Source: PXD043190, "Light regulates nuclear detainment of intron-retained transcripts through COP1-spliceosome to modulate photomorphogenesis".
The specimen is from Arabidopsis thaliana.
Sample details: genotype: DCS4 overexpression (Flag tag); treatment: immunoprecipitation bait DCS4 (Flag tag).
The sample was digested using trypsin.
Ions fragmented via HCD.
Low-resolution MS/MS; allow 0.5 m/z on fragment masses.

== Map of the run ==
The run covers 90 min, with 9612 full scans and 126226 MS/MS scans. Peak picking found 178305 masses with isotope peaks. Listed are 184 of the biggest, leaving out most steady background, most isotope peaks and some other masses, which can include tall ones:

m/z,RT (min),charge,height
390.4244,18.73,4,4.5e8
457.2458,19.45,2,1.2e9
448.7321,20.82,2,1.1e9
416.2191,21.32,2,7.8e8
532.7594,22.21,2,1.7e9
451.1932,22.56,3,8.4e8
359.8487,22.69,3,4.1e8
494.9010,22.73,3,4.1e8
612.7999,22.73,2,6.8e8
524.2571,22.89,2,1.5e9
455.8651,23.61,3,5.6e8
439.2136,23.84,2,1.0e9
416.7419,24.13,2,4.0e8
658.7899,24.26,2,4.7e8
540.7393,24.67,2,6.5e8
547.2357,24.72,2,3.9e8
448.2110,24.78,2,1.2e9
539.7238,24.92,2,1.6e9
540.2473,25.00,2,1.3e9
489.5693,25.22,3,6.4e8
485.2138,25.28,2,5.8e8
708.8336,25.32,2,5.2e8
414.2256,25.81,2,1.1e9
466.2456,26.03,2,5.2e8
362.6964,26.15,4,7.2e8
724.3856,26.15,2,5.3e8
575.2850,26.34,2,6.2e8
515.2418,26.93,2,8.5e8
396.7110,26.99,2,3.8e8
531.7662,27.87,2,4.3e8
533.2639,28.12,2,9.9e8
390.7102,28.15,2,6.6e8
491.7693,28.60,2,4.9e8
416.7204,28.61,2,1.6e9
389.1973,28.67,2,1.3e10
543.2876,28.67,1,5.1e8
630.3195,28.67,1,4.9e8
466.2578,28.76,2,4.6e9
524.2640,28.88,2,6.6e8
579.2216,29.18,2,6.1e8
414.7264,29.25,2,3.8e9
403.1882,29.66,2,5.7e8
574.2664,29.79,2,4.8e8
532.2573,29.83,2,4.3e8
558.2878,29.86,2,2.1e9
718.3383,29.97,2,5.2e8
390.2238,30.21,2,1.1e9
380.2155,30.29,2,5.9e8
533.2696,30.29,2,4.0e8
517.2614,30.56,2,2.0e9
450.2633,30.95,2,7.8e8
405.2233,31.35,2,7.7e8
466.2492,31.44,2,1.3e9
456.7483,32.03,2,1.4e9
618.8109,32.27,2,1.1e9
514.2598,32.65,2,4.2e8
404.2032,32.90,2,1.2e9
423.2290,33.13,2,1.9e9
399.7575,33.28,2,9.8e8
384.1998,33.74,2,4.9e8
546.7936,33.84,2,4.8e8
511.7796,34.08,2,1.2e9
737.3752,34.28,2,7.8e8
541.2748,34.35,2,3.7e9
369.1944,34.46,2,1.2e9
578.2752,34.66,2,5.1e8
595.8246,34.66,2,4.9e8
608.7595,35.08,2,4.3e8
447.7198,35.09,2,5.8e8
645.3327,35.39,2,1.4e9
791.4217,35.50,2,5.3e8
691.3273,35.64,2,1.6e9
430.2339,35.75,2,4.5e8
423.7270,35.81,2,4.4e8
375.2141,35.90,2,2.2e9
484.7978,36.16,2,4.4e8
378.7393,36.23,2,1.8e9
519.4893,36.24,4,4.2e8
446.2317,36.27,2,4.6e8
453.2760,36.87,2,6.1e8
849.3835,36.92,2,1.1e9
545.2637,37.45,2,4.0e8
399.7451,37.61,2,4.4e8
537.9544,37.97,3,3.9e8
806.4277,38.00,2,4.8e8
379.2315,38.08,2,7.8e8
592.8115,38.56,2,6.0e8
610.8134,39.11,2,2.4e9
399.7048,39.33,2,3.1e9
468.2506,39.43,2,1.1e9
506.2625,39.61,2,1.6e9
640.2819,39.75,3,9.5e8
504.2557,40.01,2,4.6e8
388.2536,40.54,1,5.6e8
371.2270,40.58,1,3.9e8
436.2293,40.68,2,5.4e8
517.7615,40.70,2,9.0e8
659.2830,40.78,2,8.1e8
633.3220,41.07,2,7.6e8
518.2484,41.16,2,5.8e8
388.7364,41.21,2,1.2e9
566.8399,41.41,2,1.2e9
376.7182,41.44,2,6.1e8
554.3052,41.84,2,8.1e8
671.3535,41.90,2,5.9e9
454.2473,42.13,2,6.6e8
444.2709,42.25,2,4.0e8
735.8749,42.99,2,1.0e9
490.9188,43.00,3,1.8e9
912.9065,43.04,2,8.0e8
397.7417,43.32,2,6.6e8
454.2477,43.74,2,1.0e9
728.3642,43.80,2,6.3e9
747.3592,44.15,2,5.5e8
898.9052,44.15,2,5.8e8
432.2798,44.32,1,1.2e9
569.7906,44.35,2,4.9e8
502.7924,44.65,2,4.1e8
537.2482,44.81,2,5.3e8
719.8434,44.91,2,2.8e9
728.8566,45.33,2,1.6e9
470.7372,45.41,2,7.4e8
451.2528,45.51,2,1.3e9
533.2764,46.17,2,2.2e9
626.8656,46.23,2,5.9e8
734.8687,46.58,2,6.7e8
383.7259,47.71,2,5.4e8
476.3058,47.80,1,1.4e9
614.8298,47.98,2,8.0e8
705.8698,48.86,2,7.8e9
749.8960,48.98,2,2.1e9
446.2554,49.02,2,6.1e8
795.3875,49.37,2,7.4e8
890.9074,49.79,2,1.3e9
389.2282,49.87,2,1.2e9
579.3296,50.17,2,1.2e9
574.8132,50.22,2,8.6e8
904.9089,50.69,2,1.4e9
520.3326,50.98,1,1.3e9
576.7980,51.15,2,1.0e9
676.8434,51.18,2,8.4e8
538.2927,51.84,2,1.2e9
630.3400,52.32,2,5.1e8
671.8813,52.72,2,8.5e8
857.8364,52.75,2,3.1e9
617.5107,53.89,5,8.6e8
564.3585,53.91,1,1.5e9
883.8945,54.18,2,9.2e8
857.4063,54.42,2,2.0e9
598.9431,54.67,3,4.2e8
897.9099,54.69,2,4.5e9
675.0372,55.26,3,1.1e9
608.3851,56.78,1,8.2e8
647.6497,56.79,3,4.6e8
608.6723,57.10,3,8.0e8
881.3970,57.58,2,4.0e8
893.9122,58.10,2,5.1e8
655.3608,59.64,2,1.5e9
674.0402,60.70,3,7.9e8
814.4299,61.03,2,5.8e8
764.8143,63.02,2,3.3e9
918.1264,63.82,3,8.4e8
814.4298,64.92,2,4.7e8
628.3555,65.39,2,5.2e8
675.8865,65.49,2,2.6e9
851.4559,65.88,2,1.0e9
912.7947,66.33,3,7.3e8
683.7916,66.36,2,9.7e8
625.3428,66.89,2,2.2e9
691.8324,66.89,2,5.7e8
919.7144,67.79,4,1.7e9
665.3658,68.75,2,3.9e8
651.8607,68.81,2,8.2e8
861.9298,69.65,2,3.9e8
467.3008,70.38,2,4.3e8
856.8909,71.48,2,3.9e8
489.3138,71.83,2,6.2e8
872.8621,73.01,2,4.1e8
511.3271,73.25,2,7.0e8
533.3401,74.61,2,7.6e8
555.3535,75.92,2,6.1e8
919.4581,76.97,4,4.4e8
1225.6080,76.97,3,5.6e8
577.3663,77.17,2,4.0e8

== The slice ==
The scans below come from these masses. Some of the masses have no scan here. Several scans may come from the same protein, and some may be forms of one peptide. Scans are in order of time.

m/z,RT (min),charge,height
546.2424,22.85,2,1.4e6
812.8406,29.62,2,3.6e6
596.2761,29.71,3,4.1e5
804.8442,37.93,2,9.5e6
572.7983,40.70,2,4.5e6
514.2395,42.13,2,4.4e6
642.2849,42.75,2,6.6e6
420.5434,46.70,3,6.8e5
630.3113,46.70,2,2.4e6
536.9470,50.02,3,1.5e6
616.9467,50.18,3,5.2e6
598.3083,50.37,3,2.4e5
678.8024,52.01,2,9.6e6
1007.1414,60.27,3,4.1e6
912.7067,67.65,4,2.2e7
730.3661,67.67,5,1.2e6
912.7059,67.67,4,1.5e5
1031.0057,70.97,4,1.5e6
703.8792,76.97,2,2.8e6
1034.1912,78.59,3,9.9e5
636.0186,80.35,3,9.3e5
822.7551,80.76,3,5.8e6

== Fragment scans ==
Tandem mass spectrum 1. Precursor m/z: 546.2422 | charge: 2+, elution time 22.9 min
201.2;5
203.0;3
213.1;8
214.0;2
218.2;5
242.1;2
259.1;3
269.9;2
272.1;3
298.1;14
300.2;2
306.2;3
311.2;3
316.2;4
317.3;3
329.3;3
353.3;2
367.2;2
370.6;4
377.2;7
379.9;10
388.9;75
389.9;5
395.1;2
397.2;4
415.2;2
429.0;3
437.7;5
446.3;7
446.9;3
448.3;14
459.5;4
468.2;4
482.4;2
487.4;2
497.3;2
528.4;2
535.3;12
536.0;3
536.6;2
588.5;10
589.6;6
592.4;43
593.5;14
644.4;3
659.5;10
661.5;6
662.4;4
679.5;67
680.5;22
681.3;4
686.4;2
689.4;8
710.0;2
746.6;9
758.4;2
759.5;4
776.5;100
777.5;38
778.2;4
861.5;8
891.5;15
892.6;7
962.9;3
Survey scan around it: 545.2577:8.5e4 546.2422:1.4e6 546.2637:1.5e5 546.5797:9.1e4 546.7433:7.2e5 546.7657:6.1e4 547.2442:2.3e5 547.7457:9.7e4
Best hit: EADPSGSAAMR
Confidence: 99%
Source protein: Probable LRR receptor-like serine/threonine-protein kinase At1g53440 (At1g53440, C0LGG9) (or a close relative)
Annotation: 201.2 b2+, 298.1 b3-H2O+, 316.2 b3+, 377.2 y3+, 379.9 y8-H2O++, 388.9 y8++, 446.3 y9++, 448.3 y4+, 482.4 b5-H2O+, 535.3 y5+, 592.4 y6+, 593.5 y6+ M+1, 644.4 b7+, 661.5 y7-H2O+, 679.5 y7+, 680.5 y7+ M+1, 759.5 y8-NH3+, 776.5 y8+, 777.5 y8+ M+1, 891.5 y9+, 892.6 y9+ M+1

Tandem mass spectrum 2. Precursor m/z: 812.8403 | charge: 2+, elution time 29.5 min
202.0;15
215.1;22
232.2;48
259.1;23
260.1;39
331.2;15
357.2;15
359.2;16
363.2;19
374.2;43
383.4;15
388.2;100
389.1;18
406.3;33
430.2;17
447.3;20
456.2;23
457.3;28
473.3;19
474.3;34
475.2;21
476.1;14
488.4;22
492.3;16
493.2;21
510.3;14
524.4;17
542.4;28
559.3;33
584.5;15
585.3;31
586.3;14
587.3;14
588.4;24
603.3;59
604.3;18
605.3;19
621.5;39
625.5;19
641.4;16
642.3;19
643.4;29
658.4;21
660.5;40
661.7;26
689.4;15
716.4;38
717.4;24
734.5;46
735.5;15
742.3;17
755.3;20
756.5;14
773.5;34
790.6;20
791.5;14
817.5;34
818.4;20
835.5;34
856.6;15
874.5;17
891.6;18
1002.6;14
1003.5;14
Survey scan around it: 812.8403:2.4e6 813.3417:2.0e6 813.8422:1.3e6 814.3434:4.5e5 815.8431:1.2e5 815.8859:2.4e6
Best hit: EEM(ox)SQLTGQNSGDVN
Confidence: 99%
Source protein: Keratin, type I cytoskeletal 9 (KRT9, P35527, Homo sapiens) (or a close relative), a common contaminant
Annotation: 232.2 y2+, 259.1 b2+, 388.2 b3-H2O+, 389.1 b3-H2O+ M+1, 406.3 b3+, 493.2 b4+, 588.4 y6-NH3+, 603.3 b5-H2O+, 605.3 y6+, 621.5 b5+, 716.4 b6-H2O+, 734.5 b6+, 735.5 b6+ M+1, 790.6 y8+, 817.5 b7-H2O+, 818.4 b7-H2O+ M+1, 835.5 b7+, 874.5 b8-H2O+ or y9-NH3+, 891.6 y9+, 1002.6 b9-H2O+

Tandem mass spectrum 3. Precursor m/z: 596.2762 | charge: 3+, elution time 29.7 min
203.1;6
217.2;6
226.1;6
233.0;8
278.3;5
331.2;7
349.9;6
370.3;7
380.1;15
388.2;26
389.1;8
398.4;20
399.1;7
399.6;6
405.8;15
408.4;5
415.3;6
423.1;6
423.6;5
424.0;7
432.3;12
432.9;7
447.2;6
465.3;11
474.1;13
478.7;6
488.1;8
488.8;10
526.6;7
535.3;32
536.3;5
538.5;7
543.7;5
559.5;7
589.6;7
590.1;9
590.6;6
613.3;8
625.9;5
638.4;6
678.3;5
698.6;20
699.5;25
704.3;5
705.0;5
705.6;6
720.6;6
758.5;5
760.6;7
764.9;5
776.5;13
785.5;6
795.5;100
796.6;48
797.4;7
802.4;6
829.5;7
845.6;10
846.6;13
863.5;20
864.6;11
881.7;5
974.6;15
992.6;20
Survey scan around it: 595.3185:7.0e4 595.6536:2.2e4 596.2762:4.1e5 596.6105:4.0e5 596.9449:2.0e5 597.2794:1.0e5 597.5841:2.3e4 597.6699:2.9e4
Best hit: GQGHPQGNSEPYFGPSK
Confidence: 99%
Source protein: Fumarylacetoacetase (FAH, Q8RW90)
Annotation: 217.2 y2-NH3+, 331.2 y3+, 370.3 y4-H2O+, 380.1 b4+ or b8-H2O++, 388.2 y4+, 398.4 y7++, 432.3 b9++, 535.3 y5+, 536.3 y5+ M+1, 698.6 y6+, 758.5 b8-H2O+, 776.5 b8+, 795.5 y7+, 796.6 y7+ M+1, 845.6 b9-H2O+, 863.5 b9+, 864.6 b9+ M+1, 974.6 b10-H2O+, 992.6 b10+

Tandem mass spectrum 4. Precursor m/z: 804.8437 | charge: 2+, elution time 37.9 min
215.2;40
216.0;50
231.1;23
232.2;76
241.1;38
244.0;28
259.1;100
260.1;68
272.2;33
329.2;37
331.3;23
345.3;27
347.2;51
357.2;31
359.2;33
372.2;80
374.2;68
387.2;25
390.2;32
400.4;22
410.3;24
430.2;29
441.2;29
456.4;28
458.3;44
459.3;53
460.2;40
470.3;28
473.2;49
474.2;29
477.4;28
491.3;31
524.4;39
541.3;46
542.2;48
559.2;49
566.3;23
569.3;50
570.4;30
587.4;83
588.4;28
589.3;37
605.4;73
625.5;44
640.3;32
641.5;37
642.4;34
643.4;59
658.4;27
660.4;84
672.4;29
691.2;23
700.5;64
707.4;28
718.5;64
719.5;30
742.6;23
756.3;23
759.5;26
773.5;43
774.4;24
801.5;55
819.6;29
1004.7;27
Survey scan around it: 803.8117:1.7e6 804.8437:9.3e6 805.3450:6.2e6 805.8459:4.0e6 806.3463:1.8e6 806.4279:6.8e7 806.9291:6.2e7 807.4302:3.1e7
Against scan 2, this peptide measures about 15.99 Da lighter. The peaks in common include scan 2's b2+ and y2+. Shifted by that mass: scan 2's b3+ to 390.2, b4+ to 477.4, b6+ to 718.5, b7+ to 819.6.
Best hit: EEMSQLTGQNSGDVN
Confidence: 99%
Source protein: Keratin, type I cytoskeletal 9 (KRT9, P35527, Homo sapiens) (or a close relative), a common contaminant
Annotation: 231.1 a2+, 232.2 y2+, 241.1 b2-H2O+, 259.1 b2+, 347.2 y3+, 372.2 b3-H2O+, 387.2 y4-NH3+, 390.2 b3+, 459.3 b4-H2O+, 477.4 b4+, 491.3 y5+, 605.4 y6+ or b5+, 700.5 b6-H2O+, 718.5 b6+, 719.5 b6+ M+1, 819.6 b7+, 1004.7 y10+ or b9+

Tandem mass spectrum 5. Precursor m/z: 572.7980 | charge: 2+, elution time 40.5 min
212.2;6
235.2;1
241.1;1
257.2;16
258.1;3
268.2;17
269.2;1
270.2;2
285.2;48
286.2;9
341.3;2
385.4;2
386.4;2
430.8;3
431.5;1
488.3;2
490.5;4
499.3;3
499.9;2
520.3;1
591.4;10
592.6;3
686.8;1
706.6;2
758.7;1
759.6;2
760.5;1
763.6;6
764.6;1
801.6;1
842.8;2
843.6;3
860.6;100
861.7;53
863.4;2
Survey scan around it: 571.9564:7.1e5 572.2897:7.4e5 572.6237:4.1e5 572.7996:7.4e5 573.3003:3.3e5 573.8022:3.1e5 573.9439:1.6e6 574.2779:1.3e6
Best hit: FHPGDAFVVR
Confidence: 99%
Source protein: Beta carbonic anhydrase 2, chloroplastic (BCA2, P42737)
Annotation: 257.2 a2+, 268.2 b2-NH3+, 285.2 b2+, 430.8 y8++, 490.5 y9-H2O++, 499.3 y9++, 591.4 y5+, 763.6 y7+, 764.6 y7+ M+1, 860.6 y8+, 861.7 y8+ M+1

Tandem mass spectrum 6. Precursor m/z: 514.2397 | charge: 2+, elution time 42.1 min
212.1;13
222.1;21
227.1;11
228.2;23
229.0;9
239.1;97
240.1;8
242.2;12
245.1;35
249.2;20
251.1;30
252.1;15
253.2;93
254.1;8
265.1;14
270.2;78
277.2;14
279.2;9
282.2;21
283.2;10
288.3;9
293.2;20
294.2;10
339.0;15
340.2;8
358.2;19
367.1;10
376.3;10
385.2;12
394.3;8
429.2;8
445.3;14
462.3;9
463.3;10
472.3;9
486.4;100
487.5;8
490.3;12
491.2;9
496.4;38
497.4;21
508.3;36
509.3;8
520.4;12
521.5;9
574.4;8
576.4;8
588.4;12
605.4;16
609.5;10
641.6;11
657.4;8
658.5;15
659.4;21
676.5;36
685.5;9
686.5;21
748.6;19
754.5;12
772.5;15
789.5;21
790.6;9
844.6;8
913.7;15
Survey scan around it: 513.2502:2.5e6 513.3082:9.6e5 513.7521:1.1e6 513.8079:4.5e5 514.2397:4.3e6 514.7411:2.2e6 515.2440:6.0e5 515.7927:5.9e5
Best hit: YETNPALYG
Confidence: 99%
Source protein: Beta carbonic anhydrase 2, chloroplastic (BCA2, P42737) (or a close relative)
Annotation: 239.1 y2+, 265.1 a2+, 293.2 b2+, 394.3 b3+, 490.3 b4-H2O+, 508.3 b4+, 509.3 b4+ M+1, 520.4 y5+, 605.4 b5+, 658.5 b6-H2O+, 659.4 b6-NH3+, 676.5 b6+, 789.5 b7+, 790.6 b7+ M+1

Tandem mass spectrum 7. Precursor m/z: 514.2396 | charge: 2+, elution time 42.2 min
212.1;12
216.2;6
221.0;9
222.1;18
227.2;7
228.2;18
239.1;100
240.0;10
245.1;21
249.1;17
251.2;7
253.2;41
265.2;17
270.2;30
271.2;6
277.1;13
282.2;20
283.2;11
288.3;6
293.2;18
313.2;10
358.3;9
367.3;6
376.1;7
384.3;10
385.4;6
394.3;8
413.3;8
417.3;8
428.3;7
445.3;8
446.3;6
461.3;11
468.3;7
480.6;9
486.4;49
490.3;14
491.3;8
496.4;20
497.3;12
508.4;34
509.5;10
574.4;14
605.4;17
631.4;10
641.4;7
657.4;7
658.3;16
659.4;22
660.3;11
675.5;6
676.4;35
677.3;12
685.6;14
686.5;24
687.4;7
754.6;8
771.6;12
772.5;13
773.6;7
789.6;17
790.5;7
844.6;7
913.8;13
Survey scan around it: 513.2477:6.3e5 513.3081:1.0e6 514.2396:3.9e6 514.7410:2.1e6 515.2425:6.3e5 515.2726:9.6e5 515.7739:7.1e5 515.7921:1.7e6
The same precursor as scan 6 and at about the same time. Shared peaks include scan 6's b2+, b3+, b4+, b5+, b6+, b7+ and y2+.
Best hit: YETNPALYG
Confidence: 99%
Source protein: Beta carbonic anhydrase 2, chloroplastic (BCA2, P42737) (or a close relative)
Annotation: 239.1 y2+, 265.2 a2+, 293.2 b2+, 394.3 b3+, 490.3 b4-H2O+, 508.4 b4+, 509.5 b4+ M+1, 605.4 b5+, 658.3 b6-H2O+, 659.4 b6-NH3+, 660.3 b6-NH3+ M+1, 676.4 b6+, 677.3 b6+ M+1, 771.6 b7-H2O+, 772.5 b7-NH3+, 773.6 b7-NH3+ M+1, 789.6 b7+, 790.5 b7+ M+1

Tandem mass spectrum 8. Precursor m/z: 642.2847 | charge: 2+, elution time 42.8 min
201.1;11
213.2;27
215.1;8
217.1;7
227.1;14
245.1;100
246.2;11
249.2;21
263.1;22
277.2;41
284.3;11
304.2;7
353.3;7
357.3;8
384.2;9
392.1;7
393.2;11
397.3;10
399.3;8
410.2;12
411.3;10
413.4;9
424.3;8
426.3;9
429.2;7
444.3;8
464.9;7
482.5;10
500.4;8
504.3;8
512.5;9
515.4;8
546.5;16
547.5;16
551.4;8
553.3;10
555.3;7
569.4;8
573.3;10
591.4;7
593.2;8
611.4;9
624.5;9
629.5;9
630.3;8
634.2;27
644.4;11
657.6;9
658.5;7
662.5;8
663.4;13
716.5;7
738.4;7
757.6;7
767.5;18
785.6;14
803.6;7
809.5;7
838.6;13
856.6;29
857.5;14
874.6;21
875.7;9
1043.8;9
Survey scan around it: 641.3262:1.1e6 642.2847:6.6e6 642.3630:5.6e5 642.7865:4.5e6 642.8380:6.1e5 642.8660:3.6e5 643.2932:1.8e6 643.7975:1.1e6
Best hit: VLAESESSAFED
Confidence: 99%
Source protein: Beta carbonic anhydrase 2, chloroplastic (BCA2, P42737)
Annotation: 213.2 b2+, 245.1 y2-H2O+, 263.1 y2+, 284.3 b3+, 392.1 y3-H2O+, 410.2 y3+, 413.4 b4+, 500.4 b5+, 611.4 b6-H2O+, 716.5 b7+, 803.6 b8+, 874.6 b9+, 875.7 b9+ M+1

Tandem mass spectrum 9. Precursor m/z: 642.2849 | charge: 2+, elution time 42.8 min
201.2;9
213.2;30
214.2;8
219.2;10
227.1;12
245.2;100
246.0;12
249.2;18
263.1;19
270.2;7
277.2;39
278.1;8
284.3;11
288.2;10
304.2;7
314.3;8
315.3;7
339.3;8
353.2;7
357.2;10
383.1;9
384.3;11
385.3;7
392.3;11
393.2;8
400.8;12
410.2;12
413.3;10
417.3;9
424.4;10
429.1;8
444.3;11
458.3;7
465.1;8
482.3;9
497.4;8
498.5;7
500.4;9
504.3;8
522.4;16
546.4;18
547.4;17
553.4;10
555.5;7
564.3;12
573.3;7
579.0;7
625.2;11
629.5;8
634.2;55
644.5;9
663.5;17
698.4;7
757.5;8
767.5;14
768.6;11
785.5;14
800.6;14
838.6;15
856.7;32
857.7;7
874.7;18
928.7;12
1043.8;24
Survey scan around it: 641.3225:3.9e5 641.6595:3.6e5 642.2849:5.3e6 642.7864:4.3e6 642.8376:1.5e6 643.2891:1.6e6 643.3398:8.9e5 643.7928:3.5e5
The same precursor as scan 8 and at about the same time. Shared peaks include scan 8's b2+, b3+, b4+, b5+, y2+ and y3+.
Best hit: VLAESESSAFED
Confidence: 99%
Source protein: Beta carbonic anhydrase 2, chloroplastic (BCA2, P42737)
Annotation: 213.2 b2+, 245.2 y2-H2O+, 263.1 y2+, 284.3 b3+, 410.2 y3+, 413.3 b4+, 482.3 b5-H2O+, 500.4 b5+, 629.5 b6+, 634.2 parent-NH3++, 698.4 b7-H2O+, 785.5 b8-H2O+

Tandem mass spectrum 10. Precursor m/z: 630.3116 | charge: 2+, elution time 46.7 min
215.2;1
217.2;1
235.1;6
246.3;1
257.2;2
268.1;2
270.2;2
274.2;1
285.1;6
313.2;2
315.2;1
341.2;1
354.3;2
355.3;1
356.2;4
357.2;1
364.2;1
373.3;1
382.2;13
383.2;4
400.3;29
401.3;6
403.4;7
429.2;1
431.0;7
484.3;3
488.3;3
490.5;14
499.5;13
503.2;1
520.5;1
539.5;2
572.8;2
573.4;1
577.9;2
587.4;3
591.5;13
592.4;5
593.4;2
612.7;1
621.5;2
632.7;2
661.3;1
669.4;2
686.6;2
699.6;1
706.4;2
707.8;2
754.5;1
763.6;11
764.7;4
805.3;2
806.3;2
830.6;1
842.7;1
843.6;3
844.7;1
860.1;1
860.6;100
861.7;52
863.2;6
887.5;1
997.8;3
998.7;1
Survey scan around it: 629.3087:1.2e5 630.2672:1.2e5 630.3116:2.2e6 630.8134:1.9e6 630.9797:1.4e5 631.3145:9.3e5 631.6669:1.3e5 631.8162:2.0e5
Compared with scan 5, the neutral mass is about 115.03 Da heavier. The peaks in common include scan 5's y5+, y7+, y8+, y8++ and y9++. Moved by the same mass: scan 5's b2+ to 400.3 (b3+ here).
Best hit: DFHPGDAFVVR
Confidence: 99%
Source protein: Beta carbonic anhydrase 2, chloroplastic (BCA2, P42737)
Annotation: 235.1 a2+, 257.2 y2-NH3+, 356.2 y3-NH3+, 382.2 b3-H2O+, 383.2 b3-H2O+ M+1, 400.3 b3+, 401.3 b3+ M+1, 431.0 y8++, 490.5 y9-H2O++, 499.5 y9++, 591.5 y5+, 592.4 y5+ M+1, 706.4 y6+, 763.6 y7+, 764.7 y7+ M+1, 843.6 y8-NH3+, 844.7 y8-NH3+ M+1, 860.6 y8+, 861.7 y8+ M+1, 997.8 y9+, 998.7 y9+ M+1

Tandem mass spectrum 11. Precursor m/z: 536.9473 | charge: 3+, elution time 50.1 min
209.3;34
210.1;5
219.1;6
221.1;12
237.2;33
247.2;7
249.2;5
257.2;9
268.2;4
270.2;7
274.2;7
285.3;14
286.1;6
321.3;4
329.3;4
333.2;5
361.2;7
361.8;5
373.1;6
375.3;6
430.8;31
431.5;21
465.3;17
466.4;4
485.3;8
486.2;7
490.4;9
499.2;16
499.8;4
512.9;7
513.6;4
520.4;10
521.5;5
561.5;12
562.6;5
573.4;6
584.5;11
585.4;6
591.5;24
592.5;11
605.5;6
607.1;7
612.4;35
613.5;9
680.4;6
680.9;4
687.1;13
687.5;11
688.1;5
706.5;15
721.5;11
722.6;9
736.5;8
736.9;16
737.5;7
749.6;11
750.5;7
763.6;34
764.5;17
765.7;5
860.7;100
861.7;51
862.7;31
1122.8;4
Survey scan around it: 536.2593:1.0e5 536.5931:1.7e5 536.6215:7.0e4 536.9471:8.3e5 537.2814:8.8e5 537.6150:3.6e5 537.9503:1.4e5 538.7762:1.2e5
Compared with scan 10, the neutral mass is about 349.21 Da heavier. Recurring here: scan 10's y5+, y6+, y7+, y8+, y8++ and y9++. Moved by the same mass: scan 10's b3+ to 749.6 (b6+ here).
Best hit: HVLDFHPGDAFVVR
Confidence: 99%
Source protein: Beta carbonic anhydrase 2, chloroplastic (BCA2, P42737)
Annotation: 209.3 a2+, 237.2 b2+, 257.2 y2-NH3+, 274.2 y2+, 375.3 b6++, 430.8 y8++, 465.3 b4+, 466.4 b4+ M+1, 490.4 y9-H2O++, 499.2 y9++, 520.4 y4+, 584.5 a5+, 591.5 y5+, 592.5 y5+ M+1, 612.4 b5+, 613.5 b5+ M+1, 687.1 y12++, 706.5 y6+, 721.5 a6+, 736.5 y13++, 749.6 b6+, 763.6 y7+, 764.5 y7+ M+1, 860.7 y8+, 861.7 y8+ M+1

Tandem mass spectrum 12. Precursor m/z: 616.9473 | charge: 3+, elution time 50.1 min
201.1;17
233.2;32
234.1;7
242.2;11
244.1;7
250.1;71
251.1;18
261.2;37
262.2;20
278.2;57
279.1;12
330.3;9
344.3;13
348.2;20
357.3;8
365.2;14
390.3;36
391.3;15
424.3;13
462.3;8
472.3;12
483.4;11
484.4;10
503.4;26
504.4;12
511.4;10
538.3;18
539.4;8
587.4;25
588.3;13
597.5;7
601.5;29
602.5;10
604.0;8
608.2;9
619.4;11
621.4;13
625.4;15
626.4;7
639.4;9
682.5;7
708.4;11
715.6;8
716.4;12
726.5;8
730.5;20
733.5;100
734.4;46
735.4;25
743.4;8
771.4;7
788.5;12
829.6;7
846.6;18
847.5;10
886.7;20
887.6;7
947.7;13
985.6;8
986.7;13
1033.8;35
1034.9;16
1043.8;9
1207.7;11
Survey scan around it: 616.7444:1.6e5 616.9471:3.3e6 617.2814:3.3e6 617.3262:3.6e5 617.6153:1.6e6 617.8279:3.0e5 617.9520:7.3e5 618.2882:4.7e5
Best hit: NYSPYYNTIDDLKDQ
Confidence: 99%
Source protein: Keratin, type I cytoskeletal 9 (KRT9, P35527, Homo sapiens) (or a close relative), a common contaminant
Annotation: 244.1 y2-H2O+, 250.1 a2+, 261.2 b2-NH3+, 262.2 y2+, 278.2 b2+, 348.2 b3-NH3+, 365.2 b3+, 390.3 y3+, 462.3 b4+, 503.4 y4+, 504.4 y4+ M+1, 604.0 y10-H2O++, 625.4 b5+, 626.4 b5+ M+1, 716.4 y6-NH3+, 730.5 b12++, 733.5 y6+, 734.4 y6+ M+1, 771.4 b6-NH3+, 788.5 b6+, 829.6 y7-NH3+, 846.6 y7+, 847.5 y7+ M+1, 947.7 y8+

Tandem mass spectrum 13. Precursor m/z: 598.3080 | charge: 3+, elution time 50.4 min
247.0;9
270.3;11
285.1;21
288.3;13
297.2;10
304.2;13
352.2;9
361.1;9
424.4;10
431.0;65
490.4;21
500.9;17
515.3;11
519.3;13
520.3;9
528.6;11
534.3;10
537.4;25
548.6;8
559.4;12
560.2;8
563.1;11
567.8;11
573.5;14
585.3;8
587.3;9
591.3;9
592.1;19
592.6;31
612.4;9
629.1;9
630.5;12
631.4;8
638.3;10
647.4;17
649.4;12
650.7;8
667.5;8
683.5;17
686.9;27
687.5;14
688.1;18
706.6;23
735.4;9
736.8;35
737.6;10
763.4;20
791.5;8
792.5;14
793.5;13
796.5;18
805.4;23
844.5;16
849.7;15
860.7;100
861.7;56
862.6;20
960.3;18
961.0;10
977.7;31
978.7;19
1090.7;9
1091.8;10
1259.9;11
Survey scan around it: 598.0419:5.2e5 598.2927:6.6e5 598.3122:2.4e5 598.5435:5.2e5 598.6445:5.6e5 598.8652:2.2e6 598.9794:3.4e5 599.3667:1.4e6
Compared with scan 11, the neutral mass is about 184.08 Da heavier. The peaks in common include scan 11's y5+, y6+, y7+, y8+, y8++, y12++ and y13++. Moved by the same mass: that scan's b4+ to 649.4 (b6+ here), b5+ to 796.5 (b7+ here).
Best hit: PSHVLDFHPGDAFVVR
Confidence: 99%
Source protein: Beta carbonic anhydrase 2, chloroplastic (BCA2, P42737)
Annotation: 304.2 b3-H2O+, 431.0 y8++, 534.3 b5+, 537.4 y14+++, 591.3 y5+, 592.6 parent-H2O+++, 630.5 y11++, 649.4 b6+, 686.9 y12++, 706.6 y6+, 736.8 y13++, 763.4 y7+, 796.5 b7+, 860.7 y8+, 861.7 y8+ M+1, 1259.9 y11+

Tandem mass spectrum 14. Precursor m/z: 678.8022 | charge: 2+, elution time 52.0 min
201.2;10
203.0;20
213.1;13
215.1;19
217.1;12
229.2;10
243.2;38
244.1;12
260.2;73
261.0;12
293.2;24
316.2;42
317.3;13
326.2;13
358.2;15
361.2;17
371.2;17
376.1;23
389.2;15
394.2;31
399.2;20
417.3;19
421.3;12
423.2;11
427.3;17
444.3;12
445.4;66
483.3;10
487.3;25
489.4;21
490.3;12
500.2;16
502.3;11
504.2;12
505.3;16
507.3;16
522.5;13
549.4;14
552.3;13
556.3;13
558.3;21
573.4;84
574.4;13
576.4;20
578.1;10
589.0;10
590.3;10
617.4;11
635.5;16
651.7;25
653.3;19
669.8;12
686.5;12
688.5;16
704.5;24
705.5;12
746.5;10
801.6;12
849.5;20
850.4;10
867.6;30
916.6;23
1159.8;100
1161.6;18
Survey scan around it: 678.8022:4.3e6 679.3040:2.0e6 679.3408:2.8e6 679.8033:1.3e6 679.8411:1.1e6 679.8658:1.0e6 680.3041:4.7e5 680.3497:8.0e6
Best hit: SDLEMQYETLQ
Confidence: 99%
Source protein: Keratin, type I cytoskeletal 9 (KRT9, P35527, Homo sapiens) (or a close relative), a common contaminant
Annotation: 203.0 b2+, 243.2 y2-NH3+, 260.2 y2+, 316.2 b3+, 361.2 y3+, 417.3 a4+, 427.3 b4-H2O+, 445.4 b4+, 558.3 b5-H2O+, 576.4 b5+, 653.3 y5+, 669.8 parent-H2O++, 704.5 b6+, 705.5 b6+ M+1, 849.5 b7-H2O+, 867.6 b7+

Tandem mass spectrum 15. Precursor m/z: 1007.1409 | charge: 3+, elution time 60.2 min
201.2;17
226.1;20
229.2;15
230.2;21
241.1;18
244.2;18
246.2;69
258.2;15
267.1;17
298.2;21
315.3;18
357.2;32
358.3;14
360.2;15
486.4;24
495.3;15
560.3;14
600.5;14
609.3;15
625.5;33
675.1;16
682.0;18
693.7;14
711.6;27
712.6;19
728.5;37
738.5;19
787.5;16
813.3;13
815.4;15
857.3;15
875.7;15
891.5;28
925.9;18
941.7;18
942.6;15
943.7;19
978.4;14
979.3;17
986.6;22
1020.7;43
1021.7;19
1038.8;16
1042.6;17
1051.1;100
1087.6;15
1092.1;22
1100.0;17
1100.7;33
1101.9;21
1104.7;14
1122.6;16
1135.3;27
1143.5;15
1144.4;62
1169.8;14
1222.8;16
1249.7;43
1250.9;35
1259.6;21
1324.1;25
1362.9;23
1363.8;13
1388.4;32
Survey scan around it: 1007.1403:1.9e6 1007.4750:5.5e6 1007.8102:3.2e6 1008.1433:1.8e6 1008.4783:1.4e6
Best hit: KDIENQYETQITQIEHEVSSSGQEVQ
Confidence: 99%
Source protein: Keratin, type I cytoskeletal 9 (KRT9, P35527, Homo sapiens) (or a close relative), a common contaminant
Annotation: 226.1 b2-H2O+, 229.2 y2-NH3+, 244.2 b2+, 246.2 y2+, 357.2 b3+, 486.4 b4+, 560.3 y5+, 600.5 b5+, 625.5 b10++, 682.0 b11++, 728.5 b6+, 787.5 b13-H2O++, 891.5 b7+, 1020.7 b8+, 1021.7 b8+ M+1, 1100.0 b18++, 1143.5 b19++, 1249.7 b10+, 1250.9 b10+ M+1, 1362.9 b11+, 1363.8 b11+ M+1

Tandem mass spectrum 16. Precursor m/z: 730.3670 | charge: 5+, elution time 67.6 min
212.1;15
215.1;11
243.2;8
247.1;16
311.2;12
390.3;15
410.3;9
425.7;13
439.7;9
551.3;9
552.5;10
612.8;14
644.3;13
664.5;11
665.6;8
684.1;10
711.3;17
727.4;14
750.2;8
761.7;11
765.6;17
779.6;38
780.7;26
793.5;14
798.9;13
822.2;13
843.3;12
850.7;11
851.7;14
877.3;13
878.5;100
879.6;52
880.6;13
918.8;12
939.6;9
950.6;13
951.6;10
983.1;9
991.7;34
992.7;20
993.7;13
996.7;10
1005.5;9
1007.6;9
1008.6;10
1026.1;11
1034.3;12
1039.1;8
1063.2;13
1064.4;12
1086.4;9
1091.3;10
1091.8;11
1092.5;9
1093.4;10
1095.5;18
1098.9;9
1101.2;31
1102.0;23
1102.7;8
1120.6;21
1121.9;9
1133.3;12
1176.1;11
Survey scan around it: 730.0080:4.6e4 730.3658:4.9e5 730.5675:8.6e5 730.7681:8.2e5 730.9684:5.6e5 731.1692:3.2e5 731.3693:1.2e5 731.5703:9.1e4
Best hit: LGEHNIDVLEGNEQFINAAKIITHPNFNGNTLD
Confidence: 90%
Source protein: Trypsin (P00761, Sus scrofa), a common contaminant
Annotation: 247.1 y2+, 390.3 b7++, 551.3 b5+, 664.5 b6+, 779.6 b7+, 878.5 b8+, 879.6 b8+ M+1, 991.7 y9+ or b9+, 1101.2 b30+++, 1102.7 b10-H2O+, 1120.6 b10+

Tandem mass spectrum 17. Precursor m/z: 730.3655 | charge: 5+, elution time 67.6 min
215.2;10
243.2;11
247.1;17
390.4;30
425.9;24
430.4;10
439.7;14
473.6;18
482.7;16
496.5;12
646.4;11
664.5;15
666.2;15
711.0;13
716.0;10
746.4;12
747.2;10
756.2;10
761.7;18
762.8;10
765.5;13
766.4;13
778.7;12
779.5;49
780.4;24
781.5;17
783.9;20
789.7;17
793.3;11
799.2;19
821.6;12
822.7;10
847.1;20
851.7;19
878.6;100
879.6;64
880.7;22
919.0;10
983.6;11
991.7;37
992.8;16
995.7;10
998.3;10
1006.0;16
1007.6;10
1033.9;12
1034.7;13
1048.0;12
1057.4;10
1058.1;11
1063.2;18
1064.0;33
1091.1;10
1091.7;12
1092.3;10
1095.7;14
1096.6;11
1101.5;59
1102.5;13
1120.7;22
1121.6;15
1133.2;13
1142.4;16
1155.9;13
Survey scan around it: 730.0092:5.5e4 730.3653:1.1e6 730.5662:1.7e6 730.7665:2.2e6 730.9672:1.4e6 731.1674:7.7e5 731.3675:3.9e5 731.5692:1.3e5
Same precursor as scan 16 and at about the same time. Recurring here: that scan's b6+, b7+, b7++, b8+ and b10+.
Best hit: LGEHNIDVLEGNEQFINAAKIITHPNFNGNTLD
Confidence: 90%
Source protein: Trypsin (P00761, Sus scrofa), a common contaminant
Annotation: 390.4 b7++, 496.5 b9++, 646.4 b6-H2O+ or b12++, 664.5 b6+, 711.0 b13++, 779.5 b7+, 780.4 y7+, 878.6 b8+, 879.6 b8+ M+1, 991.7 b9+, 992.8 b9+ M+1, 1120.7 b10+, 1121.6 b10+ M+1

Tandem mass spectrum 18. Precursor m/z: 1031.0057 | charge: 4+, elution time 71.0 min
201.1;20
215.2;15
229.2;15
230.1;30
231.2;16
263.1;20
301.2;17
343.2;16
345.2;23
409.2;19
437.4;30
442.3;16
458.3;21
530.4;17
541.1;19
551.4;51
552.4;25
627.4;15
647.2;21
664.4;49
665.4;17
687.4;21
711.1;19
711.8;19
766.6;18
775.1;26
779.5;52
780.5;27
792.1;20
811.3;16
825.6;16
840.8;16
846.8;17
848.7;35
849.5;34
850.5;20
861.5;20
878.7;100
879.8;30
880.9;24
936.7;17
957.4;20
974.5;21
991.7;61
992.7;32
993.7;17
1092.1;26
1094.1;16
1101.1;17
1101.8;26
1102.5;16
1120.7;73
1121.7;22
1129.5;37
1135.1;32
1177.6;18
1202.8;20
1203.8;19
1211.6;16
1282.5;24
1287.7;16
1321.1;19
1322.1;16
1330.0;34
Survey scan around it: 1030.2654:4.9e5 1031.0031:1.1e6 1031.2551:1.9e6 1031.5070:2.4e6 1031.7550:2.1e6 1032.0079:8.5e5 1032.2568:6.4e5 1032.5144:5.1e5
Compared with scan 16, this peptide measures about 473.20 Da heavier. Shared peaks include that scan's b5+, b6+, b7+, b8+ and b10+.
Best hit: LGEHNIDVLEGNEQFINAAKIITHPNFNGNTLDNDIM
Confidence: 90%
Source protein: Trypsin (P00761, Sus scrofa), a common contaminant
Annotation: 263.1 y2+, 437.4 b4+, 551.4 b5+, 552.4 b5+ M+1, 664.4 b6+, 665.4 b6+ M+1, 711.1 b13++, 775.1 b14++, 779.5 b7+, 780.5 b7+ M+1, 848.7 b15++, 861.5 b8-NH3+, 878.7 b8+, 879.8 b8+ M+1, 974.5 y9-H2O+, 991.7 b9+, 992.7 b9+ M+1, 1120.7 b10+, 1121.7 b10+ M+1, 1177.6 b11+

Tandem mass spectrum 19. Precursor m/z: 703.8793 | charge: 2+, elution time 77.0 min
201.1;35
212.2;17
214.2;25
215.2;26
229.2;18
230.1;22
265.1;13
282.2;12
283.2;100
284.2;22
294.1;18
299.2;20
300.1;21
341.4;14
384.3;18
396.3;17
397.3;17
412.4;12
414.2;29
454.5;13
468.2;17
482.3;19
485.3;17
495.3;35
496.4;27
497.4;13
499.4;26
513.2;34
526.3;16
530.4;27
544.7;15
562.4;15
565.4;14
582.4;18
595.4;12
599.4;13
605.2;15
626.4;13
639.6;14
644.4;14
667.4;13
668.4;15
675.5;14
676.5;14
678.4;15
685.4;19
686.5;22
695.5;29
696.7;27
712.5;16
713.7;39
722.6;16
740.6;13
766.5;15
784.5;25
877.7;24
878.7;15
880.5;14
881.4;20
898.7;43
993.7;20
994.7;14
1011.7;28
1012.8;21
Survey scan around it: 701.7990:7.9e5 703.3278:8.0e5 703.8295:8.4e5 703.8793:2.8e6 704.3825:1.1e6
Best hit: EAVNVSLANLLTY
Confidence: 99%
Source protein: Beta carbonic anhydrase 2, chloroplastic (BCA2, P42737) (or a close relative)
Annotation: 201.1 b2+, 265.1 y2-H2O+, 282.2 b3-H2O+, 283.2 y2+, 300.1 b3+, 396.3 y3+ or b4-H2O+, 414.2 b4+, 485.3 a5+, 495.3 b5-H2O+, 513.2 b5+, 582.4 b6-H2O+, 713.7 b7+, 766.5 b8-H2O+, 784.5 b8+, 880.5 b9-H2O+, 881.4 b9-NH3+, 898.7 b9+, 993.7 y9+ or b10-H2O+, 1011.7 b10+, 1012.8 b10+ M+1

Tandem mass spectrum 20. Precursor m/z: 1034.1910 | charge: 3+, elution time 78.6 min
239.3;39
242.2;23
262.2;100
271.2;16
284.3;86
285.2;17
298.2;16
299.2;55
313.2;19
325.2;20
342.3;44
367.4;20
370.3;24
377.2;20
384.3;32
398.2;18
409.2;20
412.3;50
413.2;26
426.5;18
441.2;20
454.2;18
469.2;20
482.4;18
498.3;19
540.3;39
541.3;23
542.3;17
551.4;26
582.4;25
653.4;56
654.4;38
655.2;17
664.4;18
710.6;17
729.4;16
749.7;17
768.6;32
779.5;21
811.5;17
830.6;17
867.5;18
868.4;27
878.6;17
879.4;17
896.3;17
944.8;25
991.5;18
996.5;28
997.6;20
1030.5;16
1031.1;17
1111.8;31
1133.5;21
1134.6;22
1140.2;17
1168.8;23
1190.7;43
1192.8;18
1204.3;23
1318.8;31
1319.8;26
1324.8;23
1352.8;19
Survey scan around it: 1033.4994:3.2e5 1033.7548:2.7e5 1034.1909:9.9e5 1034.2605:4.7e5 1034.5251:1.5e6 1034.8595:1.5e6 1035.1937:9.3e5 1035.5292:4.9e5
Best hit: VAIIGAGLAGMSTAVELLDQGHEVDIYDSR
Confidence: 99%
Source protein: Zeta-carotene desaturase, chloroplastic/chromoplastic (ZDS1, Q38893)
Annotation: 262.2 y2+, 284.3 b3+, 377.2 y3+, 412.3 b10++, 454.2 b5+, 540.3 y4+, 582.4 b7+, 653.4 y5+, 768.6 y6+, 830.6 y14++, 867.5 y7+, 944.8 y16++, 996.5 y8+, 997.6 y8+ M+1, 1030.5 y18++, 1133.5 y9+, 1190.7 y10+, 1318.8 y11+, 1319.8 y11+ M+1, 1352.8 y26++

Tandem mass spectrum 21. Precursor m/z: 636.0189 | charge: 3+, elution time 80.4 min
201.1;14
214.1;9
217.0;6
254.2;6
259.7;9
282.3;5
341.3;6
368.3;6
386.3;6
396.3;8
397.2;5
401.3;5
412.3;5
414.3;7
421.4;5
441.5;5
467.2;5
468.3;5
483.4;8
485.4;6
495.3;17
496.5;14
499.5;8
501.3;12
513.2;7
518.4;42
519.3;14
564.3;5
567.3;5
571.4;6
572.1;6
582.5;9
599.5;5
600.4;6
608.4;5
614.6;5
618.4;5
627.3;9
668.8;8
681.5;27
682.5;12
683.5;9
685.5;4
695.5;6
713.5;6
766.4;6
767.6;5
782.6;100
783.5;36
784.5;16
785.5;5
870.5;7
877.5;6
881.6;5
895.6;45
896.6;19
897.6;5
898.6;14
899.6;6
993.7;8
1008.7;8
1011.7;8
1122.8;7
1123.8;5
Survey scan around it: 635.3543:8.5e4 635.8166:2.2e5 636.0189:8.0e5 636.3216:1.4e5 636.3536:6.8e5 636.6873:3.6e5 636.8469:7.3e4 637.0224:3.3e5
Compared with scan 19, this peptide measures about 499.29 Da heavier. Recurring here: scan 19's b2+, b4+, b7+, b9+ and b10+. Moved by the same mass: scan 19's y2+ to 782.6 (y6+ here).
Best hit: EAVNVSLANLLTYPFVR
Confidence: 99%
Source protein: Beta carbonic anhydrase 2, chloroplastic (BCA2, P42737) (or a close relative)
Annotation: 201.1 b2+, 259.7 y4++, 282.3 b3-H2O+, 341.3 y5++, 386.3 a4+, 396.3 b4-H2O+, 414.3 b4+, 421.4 y3+, 485.4 a5+, 495.3 b5-H2O+, 501.3 y4-NH3+, 518.4 y4+, 519.3 y4+ M+1, 582.5 b6-H2O+, 600.4 b6+, 681.5 y5+, 682.5 y5+ M+1, 713.5 b7+, 782.6 y6+, 783.5 y6+ M+1, 881.6 b9-NH3+, 895.6 y7+, 896.6 y7+ M+1, 898.6 b9+, 899.6 b9+ M+1, 993.7 b10-H2O+, 1008.7 y8+, 1011.7 b10+, 1122.8 y9+, 1123.8 y9+ M+1

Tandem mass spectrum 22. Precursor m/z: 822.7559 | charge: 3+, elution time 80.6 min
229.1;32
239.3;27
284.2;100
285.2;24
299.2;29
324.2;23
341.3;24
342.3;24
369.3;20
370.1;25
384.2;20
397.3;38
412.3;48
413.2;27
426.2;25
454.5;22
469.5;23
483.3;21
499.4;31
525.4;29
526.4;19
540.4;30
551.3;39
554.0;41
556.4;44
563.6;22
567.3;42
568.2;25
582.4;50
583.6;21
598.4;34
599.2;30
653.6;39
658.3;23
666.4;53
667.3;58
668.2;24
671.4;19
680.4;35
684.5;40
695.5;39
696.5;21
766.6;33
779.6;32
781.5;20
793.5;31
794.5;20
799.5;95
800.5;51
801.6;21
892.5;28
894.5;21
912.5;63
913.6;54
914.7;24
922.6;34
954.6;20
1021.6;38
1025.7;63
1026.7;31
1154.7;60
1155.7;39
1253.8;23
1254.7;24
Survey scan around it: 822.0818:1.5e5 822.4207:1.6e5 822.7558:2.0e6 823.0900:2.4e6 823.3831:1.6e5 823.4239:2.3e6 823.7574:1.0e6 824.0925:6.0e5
Against scan 20, this peptide measures about 634.31 Da lighter. Recurring here: scan 20's b3+, b5+ and b7+. Moved by the same mass: scan 20's y9+ to 499.4 (y4+ here), y10+ to 556.4 (y5+ here), y11+ to 684.5 (y6+ here).
Best hit: VAIIGAGLAGMSTAVELLDQGHEVD
Confidence: 99%
Source protein: Zeta-carotene desaturase, chloroplastic/chromoplastic (ZDS1, Q38893)
Annotation: 284.2 b3+, 397.3 b4+, 454.5 b5+, 499.4 y4+, 525.4 b6+, 556.4 y5+, 582.4 b7+, 598.4 b14-H2O++, 684.5 y6+, 695.5 b8+, 696.5 b8+ M+1, 766.6 b9+, 781.5 y7-H2O+, 799.5 y7+, 800.5 y7+ M+1, 894.5 y8-H2O+, 912.5 y8+, 954.6 b11+, 1025.7 y9+, 1026.7 y9+ M+1, 1154.7 y10+, 1155.7 y10+ M+1, 1253.8 y11+

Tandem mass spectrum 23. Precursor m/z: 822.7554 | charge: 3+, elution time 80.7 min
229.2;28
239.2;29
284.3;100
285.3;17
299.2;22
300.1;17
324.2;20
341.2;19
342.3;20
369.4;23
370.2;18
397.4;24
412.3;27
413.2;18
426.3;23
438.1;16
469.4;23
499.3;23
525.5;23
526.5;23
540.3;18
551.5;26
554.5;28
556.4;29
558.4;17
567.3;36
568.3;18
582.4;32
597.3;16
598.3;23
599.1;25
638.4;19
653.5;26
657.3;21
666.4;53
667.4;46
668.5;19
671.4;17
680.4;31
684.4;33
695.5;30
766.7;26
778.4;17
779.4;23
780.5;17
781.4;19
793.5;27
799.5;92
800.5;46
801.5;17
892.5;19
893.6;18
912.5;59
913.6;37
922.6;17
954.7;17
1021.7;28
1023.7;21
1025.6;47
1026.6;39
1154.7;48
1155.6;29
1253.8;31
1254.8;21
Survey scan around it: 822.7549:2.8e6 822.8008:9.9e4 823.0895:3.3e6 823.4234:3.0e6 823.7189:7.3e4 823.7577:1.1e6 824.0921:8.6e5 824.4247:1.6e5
Same precursor as scan 22 and at about the same time. Recurring here: scan 22's y4+, y5+, y6+, y7+, y8+, y9+, y10+ and y11+.
Best hit: VAIIGAGLAGMSTAVELLDQGHEVD
Confidence: 99%
Source protein: Zeta-carotene desaturase, chloroplastic/chromoplastic (ZDS1, Q38893)
Annotation: 284.3 b3+, 397.4 b4+, 499.3 y4+, 525.5 b6+, 554.5 a7+, 556.4 y5+, 582.4 b7+, 657.3 b15++, 666.4 y6-H2O+, 684.4 y6+, 695.5 b8+, 766.7 b9+, 781.4 y7-H2O+, 799.5 y7+, 800.5 y7+ M+1, 912.5 y8+, 913.6 y8+ M+1, 954.7 b11+, 1023.7 b12-H2O+, 1025.6 y9+, 1026.6 y9+ M+1, 1154.7 y10+, 1155.6 y10+ M+1, 1253.8 y11+, 1254.8 y11+ M+1

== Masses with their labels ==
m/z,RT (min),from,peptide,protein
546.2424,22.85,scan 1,EADPSGSAAMR,At1g53440 (or a close relative)
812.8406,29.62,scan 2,EEM(ox)SQLTGQNSGDVN,"KRT9 of Homo sapiens (or a close relative), a contaminant"
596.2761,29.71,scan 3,GQGHPQGNSEPYFGPSK,FAH
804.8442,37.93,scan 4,EEMSQLTGQNSGDVN,"KRT9 of Homo sapiens (or a close relative), a contaminant"
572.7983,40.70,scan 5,FHPGDAFVVR,BCA2
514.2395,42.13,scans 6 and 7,YETNPALYG,BCA2 (or a close relative)
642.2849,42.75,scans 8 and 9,VLAESESSAFED,BCA2
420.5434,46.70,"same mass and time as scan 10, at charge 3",DFHPGDAFVVR,BCA2
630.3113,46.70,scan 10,DFHPGDAFVVR,BCA2
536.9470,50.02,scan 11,HVLDFHPGDAFVVR,BCA2
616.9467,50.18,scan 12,NYSPYYNTIDDLKDQ,"KRT9 of Homo sapiens (or a close relative), a contaminant"
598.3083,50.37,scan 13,PSHVLDFHPGDAFVVR,BCA2
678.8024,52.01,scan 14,SDLEMQYETLQ,"KRT9 of Homo sapiens (or a close relative), a contaminant"
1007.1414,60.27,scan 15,KDIENQYETQITQIEHEVSSSGQEVQ,"KRT9 of Homo sapiens (or a close relative), a contaminant"
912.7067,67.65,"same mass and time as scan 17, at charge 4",LGEHNIDVLEGNEQFINAAKIITHPNFNGNTLD,"Trypsin (P00761) of Sus scrofa, a contaminant"
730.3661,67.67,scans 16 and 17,LGEHNIDVLEGNEQFINAAKIITHPNFNGNTLD,"Trypsin (P00761) of Sus scrofa, a contaminant"
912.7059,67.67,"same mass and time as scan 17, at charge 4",LGEHNIDVLEGNEQFINAAKIITHPNFNGNTLD,"Trypsin (P00761) of Sus scrofa, a contaminant"
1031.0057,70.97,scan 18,LGEHNIDVLEGNEQFINAAKIITHPNFNGNTLDNDIM,"Trypsin (P00761) of Sus scrofa, a contaminant"
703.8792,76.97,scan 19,EAVNVSLANLLTY,BCA2 (or a close relative)
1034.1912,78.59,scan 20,VAIIGAGLAGMSTAVELLDQGHEVDIYDSR,ZDS1
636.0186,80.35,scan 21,EAVNVSLANLLTYPFVR,BCA2 (or a close relative)
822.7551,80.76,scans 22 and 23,VAIIGAGLAGMSTAVELLDQGHEVD,ZDS1

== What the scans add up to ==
- Scans 2, 4, 12, 14 and 15: 4 peptides of Keratin, type I cytoskeletal 9 (KRT9, P35527, Homo sapiens), a common contaminant. These scans cover residues 200-214, 272-282, 294-308 and 339-364 of its 623 residues.
- Scans 5, 6, 7, 8, 9, 10, 11, 13, 19 and 21: 8 peptides of Beta carbonic anhydrase 2, chloroplastic (BCA2, P42737). These scans cover residues 139-147, 169-184, 259-270 and 278-294 of its 331 residues. 3 of the peptides could also come from a close relative.
- Scans 16, 17 and 18: 2 peptides of Trypsin (P00761, Sus scrofa), a common contaminant. These scans cover residues 58-94 of its 231 residues.
- Scans 20, 22 and 23: 2 peptides of Zeta-carotene desaturase, chloroplastic/chromoplastic (ZDS1, Q38893). These scans cover residues 59-88 of its 558 residues.